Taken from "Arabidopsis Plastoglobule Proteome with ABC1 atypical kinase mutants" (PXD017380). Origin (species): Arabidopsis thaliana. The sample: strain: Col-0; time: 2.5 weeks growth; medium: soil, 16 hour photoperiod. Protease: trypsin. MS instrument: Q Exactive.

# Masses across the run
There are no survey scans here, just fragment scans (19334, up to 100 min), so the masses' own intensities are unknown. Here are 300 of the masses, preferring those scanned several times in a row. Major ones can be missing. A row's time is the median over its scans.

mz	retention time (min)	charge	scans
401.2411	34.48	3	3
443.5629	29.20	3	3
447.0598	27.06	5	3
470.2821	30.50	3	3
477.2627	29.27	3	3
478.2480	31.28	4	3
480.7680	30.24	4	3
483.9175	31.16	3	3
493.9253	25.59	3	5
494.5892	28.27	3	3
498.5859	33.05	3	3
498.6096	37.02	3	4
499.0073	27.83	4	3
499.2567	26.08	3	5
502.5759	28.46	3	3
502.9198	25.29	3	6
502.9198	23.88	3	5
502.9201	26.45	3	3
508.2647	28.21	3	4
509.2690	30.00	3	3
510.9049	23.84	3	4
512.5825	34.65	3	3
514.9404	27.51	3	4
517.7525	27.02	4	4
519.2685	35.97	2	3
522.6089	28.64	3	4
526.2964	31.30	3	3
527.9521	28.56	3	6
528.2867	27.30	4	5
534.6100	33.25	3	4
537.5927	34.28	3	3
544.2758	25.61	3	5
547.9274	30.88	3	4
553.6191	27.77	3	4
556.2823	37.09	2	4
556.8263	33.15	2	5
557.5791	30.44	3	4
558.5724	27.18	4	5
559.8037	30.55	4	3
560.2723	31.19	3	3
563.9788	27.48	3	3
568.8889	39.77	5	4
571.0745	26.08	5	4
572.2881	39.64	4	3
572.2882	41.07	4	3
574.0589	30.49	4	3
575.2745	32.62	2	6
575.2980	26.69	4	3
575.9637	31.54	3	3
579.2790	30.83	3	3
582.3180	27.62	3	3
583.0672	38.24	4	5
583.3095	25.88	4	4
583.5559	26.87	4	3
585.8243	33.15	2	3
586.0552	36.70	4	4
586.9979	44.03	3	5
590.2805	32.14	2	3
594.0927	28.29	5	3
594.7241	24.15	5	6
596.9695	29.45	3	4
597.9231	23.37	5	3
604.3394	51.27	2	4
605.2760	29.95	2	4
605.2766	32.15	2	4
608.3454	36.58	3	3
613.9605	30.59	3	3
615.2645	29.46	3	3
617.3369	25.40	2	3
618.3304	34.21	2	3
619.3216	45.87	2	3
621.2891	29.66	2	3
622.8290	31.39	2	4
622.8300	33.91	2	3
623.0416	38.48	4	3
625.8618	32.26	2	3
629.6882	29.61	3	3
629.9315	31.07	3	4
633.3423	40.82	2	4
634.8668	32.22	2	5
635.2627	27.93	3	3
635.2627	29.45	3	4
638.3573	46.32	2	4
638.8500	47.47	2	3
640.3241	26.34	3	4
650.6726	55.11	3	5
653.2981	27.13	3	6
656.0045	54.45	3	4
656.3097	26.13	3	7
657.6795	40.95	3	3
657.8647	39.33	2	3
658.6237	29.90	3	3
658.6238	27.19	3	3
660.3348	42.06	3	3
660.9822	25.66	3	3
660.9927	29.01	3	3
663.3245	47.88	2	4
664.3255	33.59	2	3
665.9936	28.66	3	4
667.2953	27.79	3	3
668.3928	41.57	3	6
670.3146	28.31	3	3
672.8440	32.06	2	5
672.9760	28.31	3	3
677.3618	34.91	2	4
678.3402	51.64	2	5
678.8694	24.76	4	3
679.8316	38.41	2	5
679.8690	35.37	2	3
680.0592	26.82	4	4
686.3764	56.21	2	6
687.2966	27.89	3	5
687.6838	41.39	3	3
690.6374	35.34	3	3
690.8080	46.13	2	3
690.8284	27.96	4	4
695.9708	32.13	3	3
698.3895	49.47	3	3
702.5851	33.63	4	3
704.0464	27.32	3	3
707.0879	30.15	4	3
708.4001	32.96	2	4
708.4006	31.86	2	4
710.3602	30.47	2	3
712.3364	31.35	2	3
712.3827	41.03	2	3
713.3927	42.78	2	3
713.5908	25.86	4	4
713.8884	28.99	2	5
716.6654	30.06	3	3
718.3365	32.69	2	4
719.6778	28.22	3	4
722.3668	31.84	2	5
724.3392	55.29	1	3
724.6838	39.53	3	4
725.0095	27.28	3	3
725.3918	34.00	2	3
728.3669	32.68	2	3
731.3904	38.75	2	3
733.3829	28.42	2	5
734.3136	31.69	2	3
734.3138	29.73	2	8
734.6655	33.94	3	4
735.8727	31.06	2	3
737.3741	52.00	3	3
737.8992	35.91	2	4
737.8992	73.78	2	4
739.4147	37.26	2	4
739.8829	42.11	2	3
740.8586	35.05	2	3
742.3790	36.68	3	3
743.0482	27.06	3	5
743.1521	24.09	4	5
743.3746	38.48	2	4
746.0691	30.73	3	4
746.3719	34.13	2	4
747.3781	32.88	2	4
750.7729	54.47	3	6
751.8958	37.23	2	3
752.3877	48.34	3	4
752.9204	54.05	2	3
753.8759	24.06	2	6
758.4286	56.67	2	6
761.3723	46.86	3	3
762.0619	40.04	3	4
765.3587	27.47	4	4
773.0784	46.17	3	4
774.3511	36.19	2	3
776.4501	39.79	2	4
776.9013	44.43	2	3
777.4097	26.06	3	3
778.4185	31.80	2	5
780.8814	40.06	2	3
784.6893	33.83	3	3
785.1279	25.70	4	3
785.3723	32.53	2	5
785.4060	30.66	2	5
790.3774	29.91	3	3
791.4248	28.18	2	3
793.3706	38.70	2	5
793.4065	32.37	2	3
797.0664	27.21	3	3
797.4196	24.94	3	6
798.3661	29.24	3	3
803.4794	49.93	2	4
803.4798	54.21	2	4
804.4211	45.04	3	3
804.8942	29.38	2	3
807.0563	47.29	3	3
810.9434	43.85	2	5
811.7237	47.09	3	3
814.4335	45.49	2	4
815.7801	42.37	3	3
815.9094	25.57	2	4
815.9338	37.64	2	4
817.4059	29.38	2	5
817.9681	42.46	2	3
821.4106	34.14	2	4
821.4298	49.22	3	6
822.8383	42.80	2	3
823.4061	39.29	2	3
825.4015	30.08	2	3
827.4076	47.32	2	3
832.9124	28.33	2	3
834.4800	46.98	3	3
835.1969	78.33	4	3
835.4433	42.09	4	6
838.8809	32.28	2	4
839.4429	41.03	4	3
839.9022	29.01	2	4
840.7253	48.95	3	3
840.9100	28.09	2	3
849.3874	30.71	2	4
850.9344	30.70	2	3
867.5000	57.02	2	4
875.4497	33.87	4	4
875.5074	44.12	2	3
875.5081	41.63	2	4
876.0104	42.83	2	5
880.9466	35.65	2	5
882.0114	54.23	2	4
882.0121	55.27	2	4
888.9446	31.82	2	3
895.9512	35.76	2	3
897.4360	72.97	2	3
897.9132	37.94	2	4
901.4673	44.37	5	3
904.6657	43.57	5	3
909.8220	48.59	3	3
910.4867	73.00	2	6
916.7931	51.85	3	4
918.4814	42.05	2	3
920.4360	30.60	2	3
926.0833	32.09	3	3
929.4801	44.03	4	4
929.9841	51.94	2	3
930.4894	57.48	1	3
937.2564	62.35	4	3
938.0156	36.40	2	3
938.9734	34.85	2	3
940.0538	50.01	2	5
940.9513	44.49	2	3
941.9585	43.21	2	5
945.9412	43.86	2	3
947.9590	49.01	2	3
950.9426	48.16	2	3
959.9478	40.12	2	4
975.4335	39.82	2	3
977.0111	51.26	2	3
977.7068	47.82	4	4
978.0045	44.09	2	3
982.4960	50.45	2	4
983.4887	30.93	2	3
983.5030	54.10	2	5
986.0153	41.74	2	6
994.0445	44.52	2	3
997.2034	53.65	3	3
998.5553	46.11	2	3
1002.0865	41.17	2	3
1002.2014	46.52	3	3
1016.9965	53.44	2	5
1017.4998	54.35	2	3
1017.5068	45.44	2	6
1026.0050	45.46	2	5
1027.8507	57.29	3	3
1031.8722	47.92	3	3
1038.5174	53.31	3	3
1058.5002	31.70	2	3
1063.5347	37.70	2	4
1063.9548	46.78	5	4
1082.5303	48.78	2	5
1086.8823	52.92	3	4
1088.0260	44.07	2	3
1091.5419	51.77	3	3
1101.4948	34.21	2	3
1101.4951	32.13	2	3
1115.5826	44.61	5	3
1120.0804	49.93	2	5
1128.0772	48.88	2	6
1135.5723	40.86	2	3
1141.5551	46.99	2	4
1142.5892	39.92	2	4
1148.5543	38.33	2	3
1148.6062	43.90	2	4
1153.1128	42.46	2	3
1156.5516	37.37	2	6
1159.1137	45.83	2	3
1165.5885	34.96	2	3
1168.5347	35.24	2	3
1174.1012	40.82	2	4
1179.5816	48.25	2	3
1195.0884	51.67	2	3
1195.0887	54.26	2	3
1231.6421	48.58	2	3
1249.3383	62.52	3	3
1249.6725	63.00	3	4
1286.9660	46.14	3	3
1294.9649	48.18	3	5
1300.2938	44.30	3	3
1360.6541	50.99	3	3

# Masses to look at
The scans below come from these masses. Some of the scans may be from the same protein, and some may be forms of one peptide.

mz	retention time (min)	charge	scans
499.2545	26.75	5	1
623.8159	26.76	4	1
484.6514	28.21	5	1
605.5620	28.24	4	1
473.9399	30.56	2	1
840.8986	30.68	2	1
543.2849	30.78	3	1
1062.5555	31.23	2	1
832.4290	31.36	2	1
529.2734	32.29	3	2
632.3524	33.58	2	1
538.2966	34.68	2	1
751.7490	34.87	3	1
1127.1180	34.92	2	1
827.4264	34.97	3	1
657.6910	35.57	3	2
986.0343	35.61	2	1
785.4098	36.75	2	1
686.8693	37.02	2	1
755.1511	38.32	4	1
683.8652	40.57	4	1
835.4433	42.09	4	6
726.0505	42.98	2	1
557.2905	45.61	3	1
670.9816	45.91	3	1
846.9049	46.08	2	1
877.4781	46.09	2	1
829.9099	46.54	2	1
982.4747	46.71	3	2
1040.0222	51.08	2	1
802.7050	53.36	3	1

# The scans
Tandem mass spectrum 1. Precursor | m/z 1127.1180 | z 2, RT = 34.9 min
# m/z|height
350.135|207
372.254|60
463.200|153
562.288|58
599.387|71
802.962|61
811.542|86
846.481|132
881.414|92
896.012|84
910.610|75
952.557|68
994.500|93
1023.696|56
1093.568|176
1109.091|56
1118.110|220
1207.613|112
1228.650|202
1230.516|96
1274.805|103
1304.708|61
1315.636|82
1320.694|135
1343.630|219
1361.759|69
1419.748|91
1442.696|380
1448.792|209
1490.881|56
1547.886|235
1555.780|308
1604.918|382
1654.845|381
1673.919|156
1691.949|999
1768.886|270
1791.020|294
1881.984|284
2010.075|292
Assignment: GYELVSGGTDNHLVLVNLKPK [very strong, 99%]
From: Serine hydroxymethyltransferase 1, mitochondrial (SHM1, Q9SZJ5)
Assigned peaks:
ion	m/z
y5	599.387
y7	811.542
y8	910.610
y9	1023.696
y11	1274.805
y13	1490.881
y14	1547.886
y15	1604.918
y15++	802.962
y16	1691.949
y16++	846.481
y17	1791.020
y17++	896.012
y18++	952.557
b3	350.135
b5	562.288
b13	1343.630
b14	1442.696
b15	1555.780
b16	1654.845
b17	1768.886
b18	1881.984
b19	2010.075
y16-H2O	1673.919
a13	1315.636
precursor-H2O++	1118.110

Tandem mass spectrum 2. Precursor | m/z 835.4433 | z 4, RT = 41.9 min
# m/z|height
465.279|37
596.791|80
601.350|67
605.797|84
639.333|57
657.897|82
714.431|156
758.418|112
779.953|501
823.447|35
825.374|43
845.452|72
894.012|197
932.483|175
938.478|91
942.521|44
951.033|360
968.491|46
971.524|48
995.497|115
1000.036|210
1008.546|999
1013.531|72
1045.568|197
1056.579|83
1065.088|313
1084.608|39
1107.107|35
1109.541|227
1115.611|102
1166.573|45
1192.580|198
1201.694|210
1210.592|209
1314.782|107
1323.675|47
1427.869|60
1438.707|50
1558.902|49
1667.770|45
Assignment: unknown

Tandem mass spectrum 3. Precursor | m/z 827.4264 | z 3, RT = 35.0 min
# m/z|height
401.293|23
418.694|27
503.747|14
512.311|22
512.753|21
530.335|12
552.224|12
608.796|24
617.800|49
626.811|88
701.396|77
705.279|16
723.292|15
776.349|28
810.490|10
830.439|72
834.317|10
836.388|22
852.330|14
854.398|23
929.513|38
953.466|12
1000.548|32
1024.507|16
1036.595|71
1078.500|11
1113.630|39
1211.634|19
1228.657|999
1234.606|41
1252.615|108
Assignment: SSLGLSPPGNNLDELLHGNFDRK [very weak, 35%]
From: RAF-like serine/threonine-protein kinase 24 (RAF24, O64768), if the peptide is right
Assigned peaks:
ion	m/z
y10	1228.657
b11	1024.507
b13	1252.615
y10-NH3	1211.634
b13-H2O	1234.606

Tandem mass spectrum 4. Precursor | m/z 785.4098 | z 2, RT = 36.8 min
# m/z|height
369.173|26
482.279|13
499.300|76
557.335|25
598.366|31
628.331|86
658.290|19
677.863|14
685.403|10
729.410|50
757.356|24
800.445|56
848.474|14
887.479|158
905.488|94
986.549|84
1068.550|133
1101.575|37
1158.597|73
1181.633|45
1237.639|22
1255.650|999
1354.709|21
Assignment: NTVPGDVSAMVPGGIR [very strong, 99%]
From: Serine hydroxymethyltransferase 1, mitochondrial (SHM1, Q9SZJ5) (or a close relative)
Assigned peaks:
ion	m/z
y5	499.300
y6	598.366
y7	729.410
y8	800.445
y9	887.479
y10	986.549
y11	1101.575
y12	1158.597
y13	1255.650
y13++	628.331
y14	1354.709
y14++	677.863
y13-H2O	1237.639
Likely interfering peptide: AGEMLYGYQPLATR [z=2] - y6 685.403, y8 905.488, y9 1068.550, y10 1181.633

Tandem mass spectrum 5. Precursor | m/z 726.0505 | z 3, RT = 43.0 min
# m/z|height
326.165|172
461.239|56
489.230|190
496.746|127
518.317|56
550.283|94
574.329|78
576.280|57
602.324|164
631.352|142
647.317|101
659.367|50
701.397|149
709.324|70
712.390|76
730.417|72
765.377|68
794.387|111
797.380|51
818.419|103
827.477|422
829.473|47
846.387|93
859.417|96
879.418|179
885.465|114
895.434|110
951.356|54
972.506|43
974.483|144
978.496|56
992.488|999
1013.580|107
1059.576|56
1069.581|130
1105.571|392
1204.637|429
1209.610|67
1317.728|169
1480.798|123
Assignment: ELGAPVEYIVLPTFAYEHK [very strong, 99%]
From: hypothetical protein (AT9943_LOCUS9770, A0A7G2EEM9)
Assigned peaks:
ion	m/z
y4	576.280
y5	647.317
y6	794.387
y7	895.434
y8	992.488
y8++	496.746
y9	1105.571
y10	1204.637
y11	1317.728
y11++	659.367
y12	1480.798
b8	859.417
b9	972.506
y8-H2O	974.483
internal-PVEYI	602.324
internal-PTFAYE	709.324

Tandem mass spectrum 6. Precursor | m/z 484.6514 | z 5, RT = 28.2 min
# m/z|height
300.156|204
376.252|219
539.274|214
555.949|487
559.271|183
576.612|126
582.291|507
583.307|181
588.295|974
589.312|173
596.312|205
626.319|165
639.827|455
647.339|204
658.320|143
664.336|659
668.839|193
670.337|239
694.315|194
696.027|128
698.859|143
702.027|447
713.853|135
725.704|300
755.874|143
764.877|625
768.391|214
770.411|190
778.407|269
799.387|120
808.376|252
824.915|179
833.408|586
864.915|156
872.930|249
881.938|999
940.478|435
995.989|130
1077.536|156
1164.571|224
Assignment: IMALDLPHGGHLSHGYQTDTKK [strong, 90%]
From: Serine hydroxymethyltransferase 1, mitochondrial (SHM1, Q9SZJ5) (or a close relative)
Assigned peaks:
ion	m/z
y3	376.252
y8	940.478
y9	1077.536
y9++	539.274
y10	1164.571
y14++	764.877
y15++	833.408
y15+++	555.949
y16++	881.938
y16+++	588.295
y18++	995.989
y18+++	664.336
y19+++	702.027
y20+++	725.704
y12-H2O++	698.859
y14-H2O++	755.874
y16-H2O++	872.930
internal-ALD	300.156

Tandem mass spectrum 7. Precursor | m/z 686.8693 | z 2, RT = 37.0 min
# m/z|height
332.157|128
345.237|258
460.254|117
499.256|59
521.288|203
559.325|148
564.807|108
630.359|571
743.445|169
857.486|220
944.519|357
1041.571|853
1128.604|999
Assignment: MISPSNIAVDIGR [very strong, 99%]
From: Geranylgeranyl diphosphate reductase, chloroplastic (CHLP, Q9CA67)
Assigned peaks:
ion	m/z
y4	460.254
y5	559.325
y6	630.359
y7	743.445
y8	857.486
y9	944.519
y10	1041.571
y10++	521.288
y11	1128.604
y11++	564.807

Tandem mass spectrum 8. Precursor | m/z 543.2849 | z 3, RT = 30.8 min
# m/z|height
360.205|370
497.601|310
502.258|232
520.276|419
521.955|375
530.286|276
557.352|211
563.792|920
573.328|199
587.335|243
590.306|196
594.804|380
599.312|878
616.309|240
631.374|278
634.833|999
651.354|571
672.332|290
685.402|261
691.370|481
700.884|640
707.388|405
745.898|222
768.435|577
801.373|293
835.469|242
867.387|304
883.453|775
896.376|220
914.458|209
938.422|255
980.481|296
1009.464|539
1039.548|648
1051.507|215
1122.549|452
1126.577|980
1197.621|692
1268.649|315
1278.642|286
Assignment: M[Oxidation]VLAASGVDHEELLK [very strong, 99%]
From: Probable mitochondrial-processing peptidase subunit alpha-2, chloroplastic/mitochondrial (MPPalpha2, O04308)
Assigned peaks:
ion	m/z
y5	631.374
y6	768.435
y7	883.453
y9	1039.548
y9++	520.276
y10	1126.577
y10++	563.792
y11	1197.621
y11++	599.312
y12	1268.649
y12++	634.833
y13++	691.370
y11-H2O++	590.306
precursor-CH4SO+++	521.955

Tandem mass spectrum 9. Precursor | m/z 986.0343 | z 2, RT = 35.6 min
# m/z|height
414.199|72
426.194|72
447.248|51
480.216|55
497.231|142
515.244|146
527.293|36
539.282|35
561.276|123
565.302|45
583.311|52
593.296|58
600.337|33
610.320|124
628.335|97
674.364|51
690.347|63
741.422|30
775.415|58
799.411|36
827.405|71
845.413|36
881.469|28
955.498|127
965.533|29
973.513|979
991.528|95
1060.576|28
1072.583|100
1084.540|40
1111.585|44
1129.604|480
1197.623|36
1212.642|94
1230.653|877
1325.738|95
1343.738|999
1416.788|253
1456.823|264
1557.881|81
Assignment: ALNDTIITGVPTTINYHK [very strong, 99%]
From: Biotin carboxylase, chloroplastic (CAC2, O04983)
Assigned peaks:
ion	m/z
y4	561.276
y5	674.364
y6	775.415
y8	973.513
y9	1072.583
y10	1129.604
y10++	565.302
y11	1230.653
y12	1343.738
y13	1456.823
y14	1557.881
b4	414.199
b5	515.244
b6	628.335
b7	741.422
y8-H2O	955.498
y10-H2O	1111.585
y11-H2O	1212.642
y12-H2O	1325.738
b5-H2O	497.231
b6-H2O	610.320
b9-H2O	881.469
a6	600.337
internal-PTTINY	690.347

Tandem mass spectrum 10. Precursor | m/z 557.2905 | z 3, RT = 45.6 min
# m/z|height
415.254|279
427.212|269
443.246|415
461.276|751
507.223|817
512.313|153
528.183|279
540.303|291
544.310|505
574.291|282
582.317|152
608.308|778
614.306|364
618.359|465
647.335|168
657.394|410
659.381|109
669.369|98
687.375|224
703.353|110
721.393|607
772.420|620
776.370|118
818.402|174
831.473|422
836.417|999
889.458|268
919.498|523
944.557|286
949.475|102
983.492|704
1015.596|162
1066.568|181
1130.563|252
Assignment: LTDLPFFDLM[Oxidation]SIGGK [very strong, 99%]
From: Protoporphyrinogen oxidase 1, chloroplastic (PPOX1, P55826)
Assigned peaks:
ion	m/z
y5	461.276
y6	608.308
y7	721.393
y8	836.417
y9	983.492
y10	1130.563
y11++	614.306
b4	443.246
b5	540.303
b6	687.375
b8	949.475
y6-CH4SO	544.310
y7-CH4SO	657.394
y8-CH4SO	772.420
y8-H2O	818.402
b6-H2O	669.369
a4	415.254
a6	659.381
internal-PFFD	507.223

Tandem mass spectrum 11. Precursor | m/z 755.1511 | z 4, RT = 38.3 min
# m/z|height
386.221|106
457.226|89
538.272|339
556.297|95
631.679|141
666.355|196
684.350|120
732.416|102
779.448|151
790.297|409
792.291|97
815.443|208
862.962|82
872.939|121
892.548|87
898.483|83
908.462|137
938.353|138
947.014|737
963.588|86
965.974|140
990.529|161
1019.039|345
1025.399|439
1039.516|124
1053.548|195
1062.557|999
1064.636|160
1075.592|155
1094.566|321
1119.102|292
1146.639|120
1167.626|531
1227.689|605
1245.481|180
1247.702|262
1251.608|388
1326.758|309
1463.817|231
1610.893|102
Assignment: WGVNVQPLSGSPANFHVYTALLKPHER [very strong, 99%]
From: Serine hydroxymethyltransferase 1, mitochondrial (SHM1, Q9SZJ5)
Assigned peaks:
ion	m/z
y4	538.272
y5	666.355
y6	779.448
y7	892.548
y8	963.588
y9	1064.636
y10	1227.689
y11	1326.758
y12	1463.817
y12++	732.416
y13	1610.893
y14++	862.962
y15++	898.483
y16++	947.014
y16+++	631.679
y17++	990.529
y18++	1019.039
y19++	1062.557
y20++	1119.102
y21++	1167.626
b4	457.226
b5	556.297
b6	684.350
y19-H2O++	1053.548

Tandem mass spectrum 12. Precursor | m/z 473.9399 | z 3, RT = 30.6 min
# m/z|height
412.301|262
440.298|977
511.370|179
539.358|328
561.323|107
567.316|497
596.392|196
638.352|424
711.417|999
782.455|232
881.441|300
Assignment: RVALVGDAAGYVTK [strong, 90%]
From: Geranylgeranyl diphosphate reductase, chloroplastic (CHLP, Q9CA67)
Assigned peaks:
ion	m/z
y5	567.316
y6	638.352
y9	881.441
b4	440.298
b6	596.392
b7	711.417
b8	782.455

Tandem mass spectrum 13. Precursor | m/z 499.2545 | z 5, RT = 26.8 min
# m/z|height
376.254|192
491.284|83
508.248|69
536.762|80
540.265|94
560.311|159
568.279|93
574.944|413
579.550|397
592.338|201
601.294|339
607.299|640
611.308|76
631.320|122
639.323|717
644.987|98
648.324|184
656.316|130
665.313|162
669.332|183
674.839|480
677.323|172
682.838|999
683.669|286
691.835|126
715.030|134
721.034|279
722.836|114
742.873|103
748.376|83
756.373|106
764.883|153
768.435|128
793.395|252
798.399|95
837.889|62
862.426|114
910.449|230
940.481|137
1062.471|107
Assignment: IM[Oxidation]ALDLPHGGH[Carbamidomethyl]LSHGYQTDTKK [very weak, 30%] / IM[Oxidation]ALDLPHGGHLSH[Carbamidomethyl]GYQTDTKK [very weak, 30%] / IM[Oxidation]ALDLPH[Carbamidomethyl]GGHLSHGYQTDTKK [very weak, 10%]
Too few site-determining ions to place the modification firmly.
From: Serine hydroxymethyltransferase 1, mitochondrial (SHM1, Q9SZJ5) (or a close relative), if the peptide is right
Assigned peaks under the best match:
ion	m/z
y3	376.254
y4	491.284
y5	592.338
y8	940.481
y11++	639.323
y13++	764.883
y14++	793.395
y15+++	574.944
y16++	910.449
y16+++	607.299
y17+++	644.987
y19+++	721.034
y13-NH3++	756.373

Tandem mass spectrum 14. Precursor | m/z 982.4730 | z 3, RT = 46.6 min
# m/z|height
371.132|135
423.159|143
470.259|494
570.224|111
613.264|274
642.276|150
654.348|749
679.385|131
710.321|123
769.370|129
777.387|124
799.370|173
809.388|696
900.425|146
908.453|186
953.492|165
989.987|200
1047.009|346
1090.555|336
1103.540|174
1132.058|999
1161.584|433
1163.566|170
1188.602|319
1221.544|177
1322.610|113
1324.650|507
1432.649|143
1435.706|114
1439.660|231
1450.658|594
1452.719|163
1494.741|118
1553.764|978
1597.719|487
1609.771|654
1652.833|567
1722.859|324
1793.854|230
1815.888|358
Assignment: GSYDFLGLNYYVTQYAHALDPSPPEK [very strong, 99%]
From: Myrosinase 2 (TGG2, Q9C5C2)
Assigned peaks:
ion	m/z
y4	470.259
y6	654.348
y7	769.370
y9	953.492
y10	1090.555
y11	1161.584
y12	1324.650
y13	1452.719
y14	1553.764
y14++	777.387
y15	1652.833
y16	1815.888
y16++	908.453
y17++	989.987
y18++	1047.009
y19++	1103.540
y20++	1132.058
y21++	1188.602
b4	423.159
b5	570.224
y13-NH3	1435.706

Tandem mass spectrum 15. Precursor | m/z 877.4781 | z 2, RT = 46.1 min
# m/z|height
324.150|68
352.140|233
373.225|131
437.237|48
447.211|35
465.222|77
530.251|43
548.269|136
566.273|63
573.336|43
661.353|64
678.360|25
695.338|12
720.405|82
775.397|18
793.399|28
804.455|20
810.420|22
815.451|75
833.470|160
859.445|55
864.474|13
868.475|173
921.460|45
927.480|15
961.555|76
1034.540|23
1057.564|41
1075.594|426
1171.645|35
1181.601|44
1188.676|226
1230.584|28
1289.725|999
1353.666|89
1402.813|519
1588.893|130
Assignment: [Formyl]-HWITINQLFTVPTR [strong, 85%]
From: Myrosinase 2 (TGG2, Q9C5C2)
Assigned peaks:
ion	m/z
y3	373.225
y5	573.336
y6	720.405
y8	961.555
y9	1075.594
y10	1188.676
y11	1289.725
y12	1402.813
y13	1588.893
b2	352.140
b3	465.222
b4	566.273
b6	793.399
b7	921.460
b8	1034.540
b9	1181.601
y9-H2O	1057.564
y10-NH3	1171.645
b3-H2O	447.211
b4-H2O	548.269
b5-H2O	661.353
b6-H2O	775.397
a2	324.150
a3	437.237
precursor-H2O++	868.475

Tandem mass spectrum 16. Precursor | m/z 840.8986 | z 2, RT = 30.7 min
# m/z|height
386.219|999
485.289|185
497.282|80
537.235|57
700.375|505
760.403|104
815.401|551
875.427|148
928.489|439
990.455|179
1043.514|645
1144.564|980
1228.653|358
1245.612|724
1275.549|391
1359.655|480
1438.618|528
Assignment: ASYNTTDLDSQVPGGR [very strong, 99%]
From: Uncharacterized protein T8E3.6 (T8E3.6, Q9C868)
Assigned peaks:
ion	m/z
y4	386.219
y5	485.289
y7	700.375
y8	815.401
y9	928.489
y10	1043.514
y11	1144.564
y12	1245.612
y13	1359.655
b5	537.235

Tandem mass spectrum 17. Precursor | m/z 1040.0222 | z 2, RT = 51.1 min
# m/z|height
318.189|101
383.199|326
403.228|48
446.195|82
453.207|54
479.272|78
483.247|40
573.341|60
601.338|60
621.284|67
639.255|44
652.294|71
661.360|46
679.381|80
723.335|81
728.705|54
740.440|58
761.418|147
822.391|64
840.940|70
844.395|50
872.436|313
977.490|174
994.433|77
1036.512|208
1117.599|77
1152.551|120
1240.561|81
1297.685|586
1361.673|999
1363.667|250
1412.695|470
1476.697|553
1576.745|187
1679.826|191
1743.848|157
Assignment: none found

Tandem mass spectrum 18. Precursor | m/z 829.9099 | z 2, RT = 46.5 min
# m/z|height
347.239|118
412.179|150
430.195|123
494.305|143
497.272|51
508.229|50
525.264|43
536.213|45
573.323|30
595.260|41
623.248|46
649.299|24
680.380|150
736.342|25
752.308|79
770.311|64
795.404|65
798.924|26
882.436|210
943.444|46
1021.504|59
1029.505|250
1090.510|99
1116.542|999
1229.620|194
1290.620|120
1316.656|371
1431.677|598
Assignment: NLDSISFSDWFLSK [very strong, 99%]
From: Zeta-carotene desaturase, chloroplastic/chromoplastic (ZDS1, Q38893)
Assigned peaks:
ion	m/z
y4	494.305
y5	680.380
y6	795.404
y7	882.436
y8	1029.505
y9	1116.542
y10	1229.620
y11	1316.656
y12	1431.677
b4	430.195
b4-H2O	412.179
b5-H2O	525.264
internal-FSDW	536.213

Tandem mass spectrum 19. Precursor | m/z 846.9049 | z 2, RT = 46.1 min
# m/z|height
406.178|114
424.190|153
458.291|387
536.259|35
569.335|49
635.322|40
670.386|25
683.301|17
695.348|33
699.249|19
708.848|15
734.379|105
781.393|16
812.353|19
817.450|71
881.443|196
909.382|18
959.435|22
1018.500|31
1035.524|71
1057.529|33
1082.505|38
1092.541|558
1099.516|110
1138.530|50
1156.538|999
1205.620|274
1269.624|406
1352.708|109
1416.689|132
Assignment: EFFLGW[Dioxidation]FM[Oxidation]EPLTK [strong, 90%]
From: Myrosinase 2 (TGG2, Q9C5C2) (or a close relative)
Assigned peaks:
ion	m/z
y6	734.379
y7	881.443
y8	1099.516
y9	1156.538
y10	1269.624
y10++	635.322
y11	1416.689
y11++	708.848
b3	424.190
b6	812.353
b7	959.435
y5-H2O	569.335
y7-CH4SO	817.450
y8-CH4SO	1035.524
y9-CH4SO	1092.541
y9-H2O	1138.530
y10-CH4SO	1205.620
b3-H2O	406.178

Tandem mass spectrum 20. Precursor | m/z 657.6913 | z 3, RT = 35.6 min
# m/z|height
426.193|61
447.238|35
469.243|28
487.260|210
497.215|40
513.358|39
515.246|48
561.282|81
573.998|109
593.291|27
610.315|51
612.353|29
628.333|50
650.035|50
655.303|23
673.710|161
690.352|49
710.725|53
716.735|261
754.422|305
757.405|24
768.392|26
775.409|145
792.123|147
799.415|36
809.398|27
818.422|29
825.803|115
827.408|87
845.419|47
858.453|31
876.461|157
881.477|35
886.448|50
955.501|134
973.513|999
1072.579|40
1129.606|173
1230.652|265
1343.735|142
Same neutral mass as scan 9, at another charge and at about the same time. The peaks in common include that scan's b6, y4, y6, y8, y9, y10, y11 and y12.
Assignment: ALNDTIITGVPTTINYHK [very strong, 99%]
From: Biotin carboxylase, chloroplastic (CAC2, O04983)
Assigned peaks:
ion	m/z
y3	447.238
y4	561.282
y6	775.409
y7	876.461
y8	973.513
y8++	487.260
y9	1072.579
y10	1129.606
y11	1230.652
y12	1343.735
b5	515.246
b6	628.333
y6-H2O	757.405
y7-H2O	858.453
y8-H2O	955.501
b9-H2O	881.477
internal-PTTINY	690.352

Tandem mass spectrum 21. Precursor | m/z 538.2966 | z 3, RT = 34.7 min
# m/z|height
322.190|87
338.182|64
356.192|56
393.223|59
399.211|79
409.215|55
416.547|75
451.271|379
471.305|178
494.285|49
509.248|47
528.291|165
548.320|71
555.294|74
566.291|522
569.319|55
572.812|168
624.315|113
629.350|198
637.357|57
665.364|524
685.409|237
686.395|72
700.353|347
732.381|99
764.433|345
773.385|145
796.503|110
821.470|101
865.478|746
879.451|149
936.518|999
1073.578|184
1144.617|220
Assignment: NQLLAHATVVDLYR [strong, 90%]
From: Myrosinase 2 (TGG2, Q9C5C2)
Assigned peaks:
ion	m/z
y2	338.182
y3	451.271
y4	566.291
y5	665.364
y6	764.433
y7	865.478
y8	936.518
y9	1073.578
y10	1144.617
y10++	572.812
y11++	629.350
b3	356.192
y9-H2O++	528.291
internal-LAH	322.190
internal-LAHA	393.223

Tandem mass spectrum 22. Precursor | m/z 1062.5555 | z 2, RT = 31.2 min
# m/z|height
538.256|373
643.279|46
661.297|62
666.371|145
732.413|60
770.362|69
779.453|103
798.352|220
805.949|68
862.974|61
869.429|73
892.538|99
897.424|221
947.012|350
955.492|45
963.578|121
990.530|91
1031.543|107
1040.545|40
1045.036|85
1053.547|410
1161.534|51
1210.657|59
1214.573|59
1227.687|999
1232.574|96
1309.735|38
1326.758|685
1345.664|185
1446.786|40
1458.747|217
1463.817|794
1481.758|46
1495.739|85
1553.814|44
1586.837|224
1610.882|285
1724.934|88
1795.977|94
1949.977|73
Against scan 11, the neutral mass is about 893.48 Da lighter. Recurring here: scan 11's y10, y11, y12, y12++, y13, y14++, y16++ and y17++.
Assignment: SGSPANFHVYTALLKPHER [very strong, 99%]
From: Serine hydroxymethyltransferase 1, mitochondrial (SHM1, Q9SZJ5)
Assigned peaks:
ion	m/z
y5	666.371
y6	779.453
y7	892.538
y8	963.578
y10	1227.687
y11	1326.758
y12	1463.817
y12++	732.413
y13	1610.882
y13++	805.949
y14	1724.934
y14++	862.974
y15	1795.977
y16++	947.012
y17++	990.530
b7	661.297
b8	798.352
b9	897.424
b11	1161.534
b12	1232.574
b13	1345.664
b14	1458.747
b15	1586.837
b18	1949.977
y10-NH3	1210.657
y11-NH3	1309.735
y12-NH3	1446.786
b12-H2O	1214.573
a8	770.362
a9	869.429
precursor-H2O++	1053.547

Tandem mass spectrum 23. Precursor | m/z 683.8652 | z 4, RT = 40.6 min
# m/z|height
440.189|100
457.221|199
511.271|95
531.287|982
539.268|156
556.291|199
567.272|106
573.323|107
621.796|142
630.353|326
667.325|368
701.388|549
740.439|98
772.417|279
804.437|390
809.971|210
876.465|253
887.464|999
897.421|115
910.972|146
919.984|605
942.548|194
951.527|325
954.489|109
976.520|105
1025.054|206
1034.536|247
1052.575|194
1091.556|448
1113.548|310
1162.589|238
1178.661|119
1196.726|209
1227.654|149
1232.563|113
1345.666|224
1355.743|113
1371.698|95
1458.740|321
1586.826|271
Compared with scan 11, this peptide measures about 285.14 Da lighter. Recurring here: scan 11's b4 and b5. Shifted by that mass, divided by the ion's charge: scan 11's y10 to 942.548 (y8 here), y12 to 1178.661 (y10 here), y16++ to 804.437 (y14++ here), y18++ to 876.465 (y16++ here), y19++ to 919.984 (y17++ here).
Assignment: WGVNVQPLSGSPANFHVYTALLKPH [strong, 90%]
From: Serine hydroxymethyltransferase 1, mitochondrial (SHM1, Q9SZJ5)
Assigned peaks:
ion	m/z
y8	942.548
y10	1178.661
y14++	804.437
y16++	876.465
y17++	919.984
y18++	976.520
y19++	1025.054
b4	457.221
b5	556.291
y17-H2O++	910.972
b4-NH3	440.189
b5-NH3	539.268
b6-NH3	667.325
internal-PANFH	567.272

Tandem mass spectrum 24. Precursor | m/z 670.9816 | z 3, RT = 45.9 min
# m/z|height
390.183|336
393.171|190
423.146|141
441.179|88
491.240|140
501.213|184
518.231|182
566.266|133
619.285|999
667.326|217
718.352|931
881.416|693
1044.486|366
Against scan 14, this peptide measures about 934.47 Da lighter. Moved by the same mass: that scan's y12 to 390.183 (y3 here), y14 to 619.285 (y5 here), y15 to 718.352 (y6 here), y16 to 881.416 (y7 here).
Assignment: GSYDFLGLNYYVTQYAH [strong, 90%]
From: Myrosinase 2 (TGG2, Q9C5C2)
Assigned peaks:
ion	m/z
y3	390.183
y4	518.231
y5	619.285
y6	718.352
y7	881.416
y8	1044.486
b4	423.146
y4-NH3	501.213
internal-NYY	441.179

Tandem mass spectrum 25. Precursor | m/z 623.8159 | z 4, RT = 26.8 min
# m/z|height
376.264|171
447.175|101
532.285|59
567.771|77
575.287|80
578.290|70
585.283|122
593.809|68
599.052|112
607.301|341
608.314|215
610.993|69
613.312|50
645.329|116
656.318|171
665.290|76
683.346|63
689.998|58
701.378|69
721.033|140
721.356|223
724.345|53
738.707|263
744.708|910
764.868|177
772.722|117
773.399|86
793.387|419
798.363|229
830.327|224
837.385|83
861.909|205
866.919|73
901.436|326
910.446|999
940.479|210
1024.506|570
Assignment: IM[Oxidation]ALDLPHGGHLSH[Carbamidomethyl]GYQTDTKK [very weak, 20%] / IM[Oxidation]ALDLPHGGH[Carbamidomethyl]LSHGYQTDTKK [very weak, 10%]
Too few site-determining ions to place the modification firmly.
From: Serine hydroxymethyltransferase 1, mitochondrial (SHM1, Q9SZJ5) (or a close relative), if the peptide is right
Assigned peaks under the best match:
ion	m/z
y8	940.479
y9++	567.771
y13++	764.868
y14++	793.387
y15++	861.909
y16++	910.446
y16+++	607.301
y18++	1024.506
y18+++	683.346
y19+++	721.033
y20+++	744.708
y16-H2O++	901.436

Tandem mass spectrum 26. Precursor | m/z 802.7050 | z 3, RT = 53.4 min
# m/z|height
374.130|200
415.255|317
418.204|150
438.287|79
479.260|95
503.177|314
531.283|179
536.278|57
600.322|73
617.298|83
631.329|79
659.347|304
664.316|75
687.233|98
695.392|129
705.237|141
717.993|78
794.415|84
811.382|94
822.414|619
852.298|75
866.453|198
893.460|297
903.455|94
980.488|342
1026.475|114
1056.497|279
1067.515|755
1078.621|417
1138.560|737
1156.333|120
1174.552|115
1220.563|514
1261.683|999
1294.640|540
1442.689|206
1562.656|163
Assignment: [Gln->pyro-Glu]-QDFESDFIFGVASSAYQIEGGR [very strong, 99%]
From: Myrosinase 2 (TGG2, Q9C5C2)
Assigned peaks:
ion	m/z
y4	418.204
y5	531.283
y6	659.347
y7	822.414
y8	893.460
y9	980.488
y10	1067.515
y11	1138.560
y13	1294.640
b3	374.130
b4	503.177
b6	705.237
b7	852.298
b6-H2O	687.233

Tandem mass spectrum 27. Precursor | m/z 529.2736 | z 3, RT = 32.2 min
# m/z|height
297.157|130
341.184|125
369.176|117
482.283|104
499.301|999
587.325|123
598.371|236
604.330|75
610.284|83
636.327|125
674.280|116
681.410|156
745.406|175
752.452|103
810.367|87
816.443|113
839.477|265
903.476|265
Compared with scan 4, this peptide measures about 15.99 Da heavier. Recurring here: scan 4's y5 and y6. Shifted by that mass, divided by the ion's charge: scan 4's y7 to 745.406, y8 to 816.443, y9 to 903.476, y13++ to 636.327.
Assignment: NTVPGDVSAM[Oxidation]VPGGIR [strong, 90%]
From: Serine hydroxymethyltransferase 1, mitochondrial (SHM1, Q9SZJ5) (or a close relative)
Assigned peaks:
ion	m/z
y5	499.301
y6	598.371
y7	745.406
y8	816.443
y9	903.476
y13++	636.327
y7-CH4SO	681.410
y9-CH4SO	839.477
y13-CH4SO++	604.330
b3-H2O	297.157
internal-VPGD	369.176

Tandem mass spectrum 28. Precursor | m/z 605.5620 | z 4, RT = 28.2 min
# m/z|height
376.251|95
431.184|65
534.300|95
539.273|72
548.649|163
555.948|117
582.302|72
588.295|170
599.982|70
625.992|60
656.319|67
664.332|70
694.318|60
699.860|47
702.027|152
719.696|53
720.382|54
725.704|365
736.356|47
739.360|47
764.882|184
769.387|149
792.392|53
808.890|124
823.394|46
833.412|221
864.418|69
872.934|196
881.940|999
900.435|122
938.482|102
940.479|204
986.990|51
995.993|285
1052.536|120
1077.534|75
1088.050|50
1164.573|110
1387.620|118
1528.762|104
Same neutral mass as scan 6, at another charge and at about the same time. Recurring here: that scan's y15++, y15+++, y16++, y16+++, y18++, y18+++, y19+++ and y20+++.
Assignment: IMALDLPHGGHLSHGYQTDTKK [very strong, 99%]
From: Serine hydroxymethyltransferase 1, mitochondrial (SHM1, Q9SZJ5) (or a close relative)
Assigned peaks:
ion	m/z
y3	376.251
y6	720.382
y8	940.479
y9	1077.534
y9++	539.273
y10	1164.573
y14	1528.762
y14++	764.882
y15++	833.412
y15+++	555.948
y16++	881.940
y16+++	588.295
y17++	938.482
y17+++	625.992
y18++	995.993
y18+++	664.332
y19++	1052.536
y19+++	702.027
y20++	1088.050
y20+++	725.704
y21+++	769.387
y16-H2O++	872.934
y18-H2O++	986.990

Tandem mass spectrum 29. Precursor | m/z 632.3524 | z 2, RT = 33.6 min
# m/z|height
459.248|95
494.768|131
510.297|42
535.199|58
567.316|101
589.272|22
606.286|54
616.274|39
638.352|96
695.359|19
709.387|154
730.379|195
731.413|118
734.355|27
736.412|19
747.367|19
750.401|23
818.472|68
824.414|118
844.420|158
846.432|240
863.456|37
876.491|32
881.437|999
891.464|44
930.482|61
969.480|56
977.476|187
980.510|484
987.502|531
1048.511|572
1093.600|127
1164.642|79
Against scan 12, this peptide measures about 156.11 Da lighter. Recurring here: scan 12's y5, y6 and y9.
Assignment: VALVGDAAGYVTK [very strong, 99%]
From: Geranylgeranyl diphosphate reductase, chloroplastic (CHLP, Q9CA67)
Assigned peaks:
ion	m/z
y4	510.297
y5	567.316
y6	638.352
y7	709.387
y8	824.414
y9	881.437
y10	980.510
y11	1093.600
y12	1164.642
b9-H2O	736.412

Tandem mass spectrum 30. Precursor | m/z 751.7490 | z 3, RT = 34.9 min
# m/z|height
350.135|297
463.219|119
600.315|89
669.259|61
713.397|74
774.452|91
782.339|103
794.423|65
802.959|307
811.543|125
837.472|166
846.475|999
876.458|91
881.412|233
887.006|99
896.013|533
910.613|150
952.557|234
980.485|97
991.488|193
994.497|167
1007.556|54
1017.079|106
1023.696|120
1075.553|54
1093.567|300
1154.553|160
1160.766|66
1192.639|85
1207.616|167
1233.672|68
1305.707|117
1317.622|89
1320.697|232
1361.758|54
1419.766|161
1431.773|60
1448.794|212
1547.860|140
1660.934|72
Same neutral mass as scan 1, in a different charge state and at about the same time. Shared peaks include that scan's b3, y7, y8, y9, y15++, y16++, y17++ and y18++.
Assignment: GYELVSGGTDNHLVLVNLKPK [very strong, 99%]
From: Serine hydroxymethyltransferase 1, mitochondrial (SHM1, Q9SZJ5)
Assigned peaks:
ion	m/z
y7	811.543
y8	910.613
y9	1023.696
y10	1160.766
y14++	774.452
y15++	802.959
y16++	846.475
y17++	896.013
y18++	952.557
y19++	1017.079
b3	350.135
b4	463.219
y16-H2O++	837.472
y17-H2O++	887.006

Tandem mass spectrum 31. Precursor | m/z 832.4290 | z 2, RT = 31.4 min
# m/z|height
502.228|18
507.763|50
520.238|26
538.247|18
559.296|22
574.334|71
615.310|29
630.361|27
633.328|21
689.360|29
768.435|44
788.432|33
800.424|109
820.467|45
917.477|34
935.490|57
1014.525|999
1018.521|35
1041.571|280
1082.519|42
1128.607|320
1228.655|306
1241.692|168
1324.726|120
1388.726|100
Against scan 7, this peptide measures about 291.12 Da heavier. Shared peaks include scan 7's y6, y10 and y11.
Assignment: M[Oxidation]KM[Oxidation]ISPSNIAVDIGR [strong, 90%]
From: Geranylgeranyl diphosphate reductase, chloroplastic (CHLP, Q9CA67)
Assigned peaks:
ion	m/z
y6	630.361
y10	1041.571
y11	1128.607
y12	1241.692
y13	1388.726
y13-CH4SO	1324.726
b5-CH4SO	559.296

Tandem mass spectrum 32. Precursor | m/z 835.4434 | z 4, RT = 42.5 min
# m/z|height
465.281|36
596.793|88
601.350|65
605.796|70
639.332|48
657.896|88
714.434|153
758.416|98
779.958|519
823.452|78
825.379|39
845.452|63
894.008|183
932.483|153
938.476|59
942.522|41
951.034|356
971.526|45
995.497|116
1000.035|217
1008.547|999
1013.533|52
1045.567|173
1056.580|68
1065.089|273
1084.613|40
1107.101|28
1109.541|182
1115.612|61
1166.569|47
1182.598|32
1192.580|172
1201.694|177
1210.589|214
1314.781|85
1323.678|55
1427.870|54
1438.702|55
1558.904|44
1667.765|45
Assignment: unidentified

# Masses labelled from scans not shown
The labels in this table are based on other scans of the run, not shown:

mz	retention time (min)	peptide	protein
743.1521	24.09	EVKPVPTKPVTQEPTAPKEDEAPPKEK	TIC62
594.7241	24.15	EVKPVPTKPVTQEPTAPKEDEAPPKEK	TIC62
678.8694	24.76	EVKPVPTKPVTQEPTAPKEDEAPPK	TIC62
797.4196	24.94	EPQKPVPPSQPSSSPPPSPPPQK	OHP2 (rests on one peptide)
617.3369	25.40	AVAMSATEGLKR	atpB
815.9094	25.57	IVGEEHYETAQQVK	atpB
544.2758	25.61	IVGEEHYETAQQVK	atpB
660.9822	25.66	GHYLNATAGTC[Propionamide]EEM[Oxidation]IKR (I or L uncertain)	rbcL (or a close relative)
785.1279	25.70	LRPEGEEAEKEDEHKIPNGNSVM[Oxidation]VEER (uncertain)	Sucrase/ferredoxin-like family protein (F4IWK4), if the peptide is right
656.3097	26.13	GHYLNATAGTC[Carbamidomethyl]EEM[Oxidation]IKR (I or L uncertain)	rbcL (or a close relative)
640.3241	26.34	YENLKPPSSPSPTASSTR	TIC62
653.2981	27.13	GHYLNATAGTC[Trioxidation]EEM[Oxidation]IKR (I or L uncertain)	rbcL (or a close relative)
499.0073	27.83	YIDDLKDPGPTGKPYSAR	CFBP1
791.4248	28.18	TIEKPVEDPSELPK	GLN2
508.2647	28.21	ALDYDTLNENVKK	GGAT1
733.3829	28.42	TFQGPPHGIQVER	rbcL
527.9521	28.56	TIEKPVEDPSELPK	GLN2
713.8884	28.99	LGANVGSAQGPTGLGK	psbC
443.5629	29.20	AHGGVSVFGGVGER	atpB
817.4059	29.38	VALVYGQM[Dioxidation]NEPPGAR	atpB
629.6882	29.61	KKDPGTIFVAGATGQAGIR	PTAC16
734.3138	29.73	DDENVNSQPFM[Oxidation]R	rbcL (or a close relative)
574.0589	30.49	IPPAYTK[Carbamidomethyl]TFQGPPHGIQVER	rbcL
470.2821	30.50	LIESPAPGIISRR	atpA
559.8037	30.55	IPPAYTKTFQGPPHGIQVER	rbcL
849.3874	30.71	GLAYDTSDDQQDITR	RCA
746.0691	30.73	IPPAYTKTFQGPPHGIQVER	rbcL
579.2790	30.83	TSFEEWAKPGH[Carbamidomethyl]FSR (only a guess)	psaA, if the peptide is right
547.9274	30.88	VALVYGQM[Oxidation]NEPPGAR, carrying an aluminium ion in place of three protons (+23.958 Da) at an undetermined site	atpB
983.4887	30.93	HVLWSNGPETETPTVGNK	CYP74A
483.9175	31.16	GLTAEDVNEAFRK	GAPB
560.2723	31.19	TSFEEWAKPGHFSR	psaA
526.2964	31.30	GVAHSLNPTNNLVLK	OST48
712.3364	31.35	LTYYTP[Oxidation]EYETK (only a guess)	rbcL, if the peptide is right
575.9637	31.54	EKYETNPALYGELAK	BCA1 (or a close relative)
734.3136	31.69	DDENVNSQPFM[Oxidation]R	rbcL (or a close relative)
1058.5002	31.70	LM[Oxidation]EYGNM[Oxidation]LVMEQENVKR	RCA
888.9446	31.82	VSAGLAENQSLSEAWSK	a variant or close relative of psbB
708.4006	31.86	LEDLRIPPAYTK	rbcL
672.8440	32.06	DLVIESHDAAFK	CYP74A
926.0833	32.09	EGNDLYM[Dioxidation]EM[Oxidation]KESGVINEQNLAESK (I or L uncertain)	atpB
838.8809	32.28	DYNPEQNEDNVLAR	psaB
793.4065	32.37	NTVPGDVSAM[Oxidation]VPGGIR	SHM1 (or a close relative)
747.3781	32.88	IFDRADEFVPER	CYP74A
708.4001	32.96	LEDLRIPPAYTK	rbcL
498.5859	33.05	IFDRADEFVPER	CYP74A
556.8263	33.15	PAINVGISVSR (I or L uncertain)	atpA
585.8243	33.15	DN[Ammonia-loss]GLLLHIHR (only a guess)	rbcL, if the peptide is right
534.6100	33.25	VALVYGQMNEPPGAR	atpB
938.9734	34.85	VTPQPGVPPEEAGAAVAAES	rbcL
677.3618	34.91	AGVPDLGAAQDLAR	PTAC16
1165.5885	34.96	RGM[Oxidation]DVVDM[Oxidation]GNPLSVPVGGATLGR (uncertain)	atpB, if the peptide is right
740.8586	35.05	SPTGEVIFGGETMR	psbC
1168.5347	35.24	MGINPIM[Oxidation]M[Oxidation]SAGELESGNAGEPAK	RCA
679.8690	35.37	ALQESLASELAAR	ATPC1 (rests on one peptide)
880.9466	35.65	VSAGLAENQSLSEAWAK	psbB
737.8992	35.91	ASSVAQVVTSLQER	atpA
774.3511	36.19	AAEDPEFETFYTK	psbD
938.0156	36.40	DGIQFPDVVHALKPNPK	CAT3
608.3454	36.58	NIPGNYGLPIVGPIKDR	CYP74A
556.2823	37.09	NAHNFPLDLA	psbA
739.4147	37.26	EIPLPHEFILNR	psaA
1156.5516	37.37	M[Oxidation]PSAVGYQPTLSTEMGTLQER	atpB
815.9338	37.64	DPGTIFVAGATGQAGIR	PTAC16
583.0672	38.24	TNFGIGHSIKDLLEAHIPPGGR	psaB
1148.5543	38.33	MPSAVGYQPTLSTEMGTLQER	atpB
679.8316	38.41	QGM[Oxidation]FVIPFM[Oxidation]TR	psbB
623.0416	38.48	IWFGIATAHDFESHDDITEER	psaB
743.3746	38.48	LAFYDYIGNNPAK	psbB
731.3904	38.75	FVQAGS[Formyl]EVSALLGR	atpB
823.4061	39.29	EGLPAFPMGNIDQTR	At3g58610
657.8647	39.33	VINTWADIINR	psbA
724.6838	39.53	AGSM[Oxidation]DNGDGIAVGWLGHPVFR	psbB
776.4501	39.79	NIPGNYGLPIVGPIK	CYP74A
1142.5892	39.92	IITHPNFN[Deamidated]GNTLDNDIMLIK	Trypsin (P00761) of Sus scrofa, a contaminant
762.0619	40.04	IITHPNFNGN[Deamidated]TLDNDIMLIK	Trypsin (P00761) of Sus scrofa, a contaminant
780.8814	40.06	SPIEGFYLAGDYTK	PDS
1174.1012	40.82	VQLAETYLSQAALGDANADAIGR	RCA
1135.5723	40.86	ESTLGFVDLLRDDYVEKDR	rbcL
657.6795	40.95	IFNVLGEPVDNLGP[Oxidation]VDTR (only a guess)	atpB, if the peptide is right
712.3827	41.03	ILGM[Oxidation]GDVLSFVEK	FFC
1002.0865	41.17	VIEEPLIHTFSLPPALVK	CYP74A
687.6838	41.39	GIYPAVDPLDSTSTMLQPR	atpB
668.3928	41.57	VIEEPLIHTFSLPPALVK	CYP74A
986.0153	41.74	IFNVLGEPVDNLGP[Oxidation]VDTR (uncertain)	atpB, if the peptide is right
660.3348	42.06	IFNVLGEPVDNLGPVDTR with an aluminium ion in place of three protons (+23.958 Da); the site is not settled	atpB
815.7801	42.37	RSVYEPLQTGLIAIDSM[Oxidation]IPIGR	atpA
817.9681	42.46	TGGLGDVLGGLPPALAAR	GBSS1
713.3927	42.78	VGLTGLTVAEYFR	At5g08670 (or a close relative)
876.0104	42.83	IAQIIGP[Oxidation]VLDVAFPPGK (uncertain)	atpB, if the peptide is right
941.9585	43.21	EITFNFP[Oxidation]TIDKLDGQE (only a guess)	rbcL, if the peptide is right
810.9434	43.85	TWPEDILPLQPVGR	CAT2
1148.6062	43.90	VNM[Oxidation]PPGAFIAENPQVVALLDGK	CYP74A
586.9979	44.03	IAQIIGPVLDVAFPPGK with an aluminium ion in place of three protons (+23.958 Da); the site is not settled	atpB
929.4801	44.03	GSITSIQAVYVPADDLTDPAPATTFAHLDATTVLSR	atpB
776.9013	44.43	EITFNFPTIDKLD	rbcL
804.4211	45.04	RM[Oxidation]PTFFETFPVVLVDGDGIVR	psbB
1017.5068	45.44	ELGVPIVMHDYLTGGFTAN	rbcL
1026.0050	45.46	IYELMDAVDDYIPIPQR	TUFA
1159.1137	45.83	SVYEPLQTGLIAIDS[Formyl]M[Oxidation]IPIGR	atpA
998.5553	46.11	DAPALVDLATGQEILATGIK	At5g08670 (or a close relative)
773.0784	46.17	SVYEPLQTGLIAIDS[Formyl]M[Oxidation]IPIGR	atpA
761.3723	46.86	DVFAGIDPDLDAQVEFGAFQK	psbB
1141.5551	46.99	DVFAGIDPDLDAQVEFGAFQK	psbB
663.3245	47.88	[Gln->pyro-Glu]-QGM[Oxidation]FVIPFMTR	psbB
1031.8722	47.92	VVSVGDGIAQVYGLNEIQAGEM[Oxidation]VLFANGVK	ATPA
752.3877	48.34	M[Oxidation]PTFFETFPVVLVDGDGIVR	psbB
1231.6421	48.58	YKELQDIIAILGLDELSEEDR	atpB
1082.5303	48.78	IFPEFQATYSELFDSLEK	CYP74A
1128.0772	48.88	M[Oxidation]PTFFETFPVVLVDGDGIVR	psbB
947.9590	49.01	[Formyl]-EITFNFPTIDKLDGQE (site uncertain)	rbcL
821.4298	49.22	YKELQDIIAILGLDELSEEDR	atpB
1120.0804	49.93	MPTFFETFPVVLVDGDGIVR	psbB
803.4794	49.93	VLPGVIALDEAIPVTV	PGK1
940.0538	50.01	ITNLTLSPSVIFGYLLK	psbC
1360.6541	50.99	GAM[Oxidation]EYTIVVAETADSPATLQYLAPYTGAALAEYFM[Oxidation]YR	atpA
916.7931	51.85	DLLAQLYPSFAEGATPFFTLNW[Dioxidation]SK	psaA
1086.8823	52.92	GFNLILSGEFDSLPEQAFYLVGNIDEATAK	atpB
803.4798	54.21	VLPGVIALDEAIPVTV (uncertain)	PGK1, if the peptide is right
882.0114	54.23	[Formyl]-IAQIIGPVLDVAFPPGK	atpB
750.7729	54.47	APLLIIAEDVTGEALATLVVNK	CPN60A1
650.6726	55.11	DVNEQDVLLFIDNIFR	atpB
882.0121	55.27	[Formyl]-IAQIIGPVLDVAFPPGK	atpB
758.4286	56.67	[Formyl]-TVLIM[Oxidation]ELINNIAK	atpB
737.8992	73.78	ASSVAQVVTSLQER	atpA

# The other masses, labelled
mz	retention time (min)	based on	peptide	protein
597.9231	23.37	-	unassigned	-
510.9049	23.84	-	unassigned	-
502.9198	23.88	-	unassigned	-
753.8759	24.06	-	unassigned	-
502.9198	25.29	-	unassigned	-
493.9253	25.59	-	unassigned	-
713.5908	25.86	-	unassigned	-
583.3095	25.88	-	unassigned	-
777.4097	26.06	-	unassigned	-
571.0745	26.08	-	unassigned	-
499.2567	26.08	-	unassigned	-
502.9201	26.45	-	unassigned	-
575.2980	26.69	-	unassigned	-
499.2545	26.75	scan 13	IM[Oxidation]ALDLPHGGH[Carbamidomethyl]LSHGYQTDTKK (only a guess)	SHM1 (or a close relative), if the peptide is right
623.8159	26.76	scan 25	IM[Oxidation]ALDLPHGGHLSH[Carbamidomethyl]GYQTDTKK (only a guess)	SHM1 (or a close relative), if the peptide is right
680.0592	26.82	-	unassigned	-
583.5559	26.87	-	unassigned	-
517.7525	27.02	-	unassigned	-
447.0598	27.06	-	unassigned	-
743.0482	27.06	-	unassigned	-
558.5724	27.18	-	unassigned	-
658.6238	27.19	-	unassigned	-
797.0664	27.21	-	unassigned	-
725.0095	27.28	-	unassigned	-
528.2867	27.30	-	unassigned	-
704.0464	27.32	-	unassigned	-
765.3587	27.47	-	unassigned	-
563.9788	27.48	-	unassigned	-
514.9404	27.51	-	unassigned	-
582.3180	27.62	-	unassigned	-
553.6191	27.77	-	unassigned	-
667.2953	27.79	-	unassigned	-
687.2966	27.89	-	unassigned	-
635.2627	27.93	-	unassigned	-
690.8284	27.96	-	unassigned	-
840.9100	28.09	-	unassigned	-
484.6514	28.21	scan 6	IMALDLPHGGHLSHGYQTDTKK	SHM1 (or a close relative)
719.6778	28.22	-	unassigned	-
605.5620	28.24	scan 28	IMALDLPHGGHLSHGYQTDTKK	SHM1 (or a close relative)
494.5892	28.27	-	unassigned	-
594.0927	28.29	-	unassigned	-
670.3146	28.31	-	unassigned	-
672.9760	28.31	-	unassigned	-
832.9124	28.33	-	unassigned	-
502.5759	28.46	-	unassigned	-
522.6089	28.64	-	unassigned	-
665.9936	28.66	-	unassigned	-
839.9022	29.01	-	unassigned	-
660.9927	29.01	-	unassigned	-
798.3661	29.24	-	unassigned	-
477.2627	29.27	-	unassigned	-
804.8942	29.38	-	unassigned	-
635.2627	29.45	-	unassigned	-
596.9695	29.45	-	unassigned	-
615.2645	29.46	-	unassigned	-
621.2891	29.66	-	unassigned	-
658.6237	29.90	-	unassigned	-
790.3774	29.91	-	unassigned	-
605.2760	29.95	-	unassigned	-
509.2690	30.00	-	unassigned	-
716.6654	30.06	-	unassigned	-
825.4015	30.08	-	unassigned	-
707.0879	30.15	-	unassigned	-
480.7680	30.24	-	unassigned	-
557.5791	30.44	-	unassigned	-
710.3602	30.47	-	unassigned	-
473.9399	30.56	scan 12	RVALVGDAAGYVTK	CHLP
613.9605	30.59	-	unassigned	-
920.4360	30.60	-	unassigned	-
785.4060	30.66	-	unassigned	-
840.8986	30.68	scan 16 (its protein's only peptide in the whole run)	ASYNTTDLDSQVPGGR	T8E3.6 (rests on one peptide)
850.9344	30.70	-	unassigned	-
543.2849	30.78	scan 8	M[Oxidation]VLAASGVDHEELLK	MPPalpha2
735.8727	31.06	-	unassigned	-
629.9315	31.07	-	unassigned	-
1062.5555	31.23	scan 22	SGSPANFHVYTALLKPHER	SHM1
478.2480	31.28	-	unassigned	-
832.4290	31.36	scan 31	M[Oxidation]KM[Oxidation]ISPSNIAVDIGR	CHLP
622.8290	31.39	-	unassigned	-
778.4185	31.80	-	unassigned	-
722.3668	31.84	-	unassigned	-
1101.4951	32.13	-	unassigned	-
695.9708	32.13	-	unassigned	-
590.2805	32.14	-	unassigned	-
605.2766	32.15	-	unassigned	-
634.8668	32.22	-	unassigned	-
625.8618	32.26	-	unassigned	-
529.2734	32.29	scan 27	NTVPGDVSAM[Oxidation]VPGGIR	SHM1 (or a close relative)
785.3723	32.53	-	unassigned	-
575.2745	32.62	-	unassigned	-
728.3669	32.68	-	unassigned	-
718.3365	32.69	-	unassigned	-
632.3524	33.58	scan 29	VALVGDAAGYVTK	CHLP
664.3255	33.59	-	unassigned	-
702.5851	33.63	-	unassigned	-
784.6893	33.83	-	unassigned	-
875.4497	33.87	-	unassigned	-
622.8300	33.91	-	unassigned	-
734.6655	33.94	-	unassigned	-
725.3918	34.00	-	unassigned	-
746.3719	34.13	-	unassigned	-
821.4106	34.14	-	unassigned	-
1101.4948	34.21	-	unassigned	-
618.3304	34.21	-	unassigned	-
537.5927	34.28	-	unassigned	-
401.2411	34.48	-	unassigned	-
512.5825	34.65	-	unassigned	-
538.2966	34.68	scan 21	NQLLAHATVVDLYR	TGG2
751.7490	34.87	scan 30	GYELVSGGTDNHLVLVNLKPK	SHM1
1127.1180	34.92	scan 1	GYELVSGGTDNHLVLVNLKPK	SHM1
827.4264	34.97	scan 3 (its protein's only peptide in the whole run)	SSLGLSPPGNNLDELLHGNFDRK (only a guess)	RAF24, if the peptide is right (rests on one peptide)
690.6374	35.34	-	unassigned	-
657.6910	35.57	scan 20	ALNDTIITGVPTTINYHK	CAC2
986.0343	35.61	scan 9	ALNDTIITGVPTTINYHK	CAC2
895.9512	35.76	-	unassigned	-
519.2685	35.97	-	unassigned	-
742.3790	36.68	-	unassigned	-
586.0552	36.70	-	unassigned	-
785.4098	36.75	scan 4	NTVPGDVSAMVPGGIR	SHM1 (or a close relative)
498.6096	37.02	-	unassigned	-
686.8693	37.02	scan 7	MISPSNIAVDIGR	CHLP
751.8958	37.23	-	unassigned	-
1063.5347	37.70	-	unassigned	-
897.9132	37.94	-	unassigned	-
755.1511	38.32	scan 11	WGVNVQPLSGSPANFHVYTALLKPHER	SHM1
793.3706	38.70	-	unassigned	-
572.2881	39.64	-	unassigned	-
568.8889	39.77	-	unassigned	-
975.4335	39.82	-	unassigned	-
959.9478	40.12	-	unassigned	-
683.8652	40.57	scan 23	WGVNVQPLSGSPANFHVYTALLKPH	SHM1
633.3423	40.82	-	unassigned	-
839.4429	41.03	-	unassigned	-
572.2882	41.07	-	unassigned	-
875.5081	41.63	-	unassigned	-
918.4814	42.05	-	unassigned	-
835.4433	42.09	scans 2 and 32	unassigned	-
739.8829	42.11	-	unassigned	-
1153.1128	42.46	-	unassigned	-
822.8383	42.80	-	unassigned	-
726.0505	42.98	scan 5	ELGAPVEYIVLPTFAYEHK	hypothetical protein (A0A7G2EEM9)
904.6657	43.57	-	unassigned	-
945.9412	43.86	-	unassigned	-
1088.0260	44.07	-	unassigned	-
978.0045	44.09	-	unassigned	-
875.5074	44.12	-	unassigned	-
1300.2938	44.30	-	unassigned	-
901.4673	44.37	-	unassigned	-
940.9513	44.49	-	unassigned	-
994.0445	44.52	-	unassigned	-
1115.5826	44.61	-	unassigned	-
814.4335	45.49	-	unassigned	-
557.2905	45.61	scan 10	LTDLPFFDLM[Oxidation]SIGGK	PPOX1
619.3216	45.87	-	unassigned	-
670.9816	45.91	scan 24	GSYDFLGLNYYVTQYAH	TGG2
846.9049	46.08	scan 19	EFFLGW[Dioxidation]FM[Oxidation]EPLTK	TGG2 (or a close relative)
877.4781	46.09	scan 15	[Formyl]-HWITINQLFTVPTR	TGG2
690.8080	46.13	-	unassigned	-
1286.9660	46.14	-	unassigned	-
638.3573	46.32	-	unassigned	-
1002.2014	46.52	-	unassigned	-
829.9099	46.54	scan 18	NLDSISFSDWFLSK	ZDS1
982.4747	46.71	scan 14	GSYDFLGLNYYVTQYAHALDPSPPEK	TGG2
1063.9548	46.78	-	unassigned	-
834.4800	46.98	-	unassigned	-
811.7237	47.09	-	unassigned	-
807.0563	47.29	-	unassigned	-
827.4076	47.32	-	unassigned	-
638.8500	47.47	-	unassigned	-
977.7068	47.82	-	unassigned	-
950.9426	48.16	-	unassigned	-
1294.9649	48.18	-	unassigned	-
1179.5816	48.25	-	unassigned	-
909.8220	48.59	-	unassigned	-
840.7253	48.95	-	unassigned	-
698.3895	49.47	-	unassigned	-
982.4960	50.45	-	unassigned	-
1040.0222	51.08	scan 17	unassigned	-
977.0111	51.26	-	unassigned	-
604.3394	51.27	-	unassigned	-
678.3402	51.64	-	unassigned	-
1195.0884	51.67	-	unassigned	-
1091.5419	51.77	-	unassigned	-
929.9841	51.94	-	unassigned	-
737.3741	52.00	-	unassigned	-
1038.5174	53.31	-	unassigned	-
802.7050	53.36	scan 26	[Gln->pyro-Glu]-QDFESDFIFGVASSAYQIEGGR	TGG2
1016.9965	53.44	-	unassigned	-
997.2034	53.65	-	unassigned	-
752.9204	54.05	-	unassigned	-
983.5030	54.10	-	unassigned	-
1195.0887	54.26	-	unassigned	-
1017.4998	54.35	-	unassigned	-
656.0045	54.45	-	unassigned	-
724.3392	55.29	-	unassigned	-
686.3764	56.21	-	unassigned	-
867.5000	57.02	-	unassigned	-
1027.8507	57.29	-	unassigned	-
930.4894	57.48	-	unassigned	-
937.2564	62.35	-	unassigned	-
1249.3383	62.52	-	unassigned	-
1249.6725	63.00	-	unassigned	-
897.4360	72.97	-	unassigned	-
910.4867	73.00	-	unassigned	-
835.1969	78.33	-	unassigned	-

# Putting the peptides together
- Scans 1, 4, 6, 11, 22, 23, 27, 28 and 30: 6 peptides of Serine hydroxymethyltransferase 1, mitochondrial (SHM1, Q9SZJ5). These scans cover residues 140-188, 374-394 and 415-430 of its 517 residues. 2 of the peptides could also come from a close relative. Scans 13 and 25 may belong here too.
- Scans 7, 12, 29 and 31: 4 peptides of Geranylgeranyl diphosphate reductase, chloroplastic (CHLP, Q9CA67). These scans cover residues 120-134 and 327-340 of its 467 residues.
- Scans 14, 15, 19, 21, 24 and 26: 6 peptides of Myrosinase 2 (TGG2, Q9C5C2). These scans cover residues 53-74, 211-224, 259-272, 309-321 and 349-374 of its 547 residues. 1 of the peptides could also come from a close relative.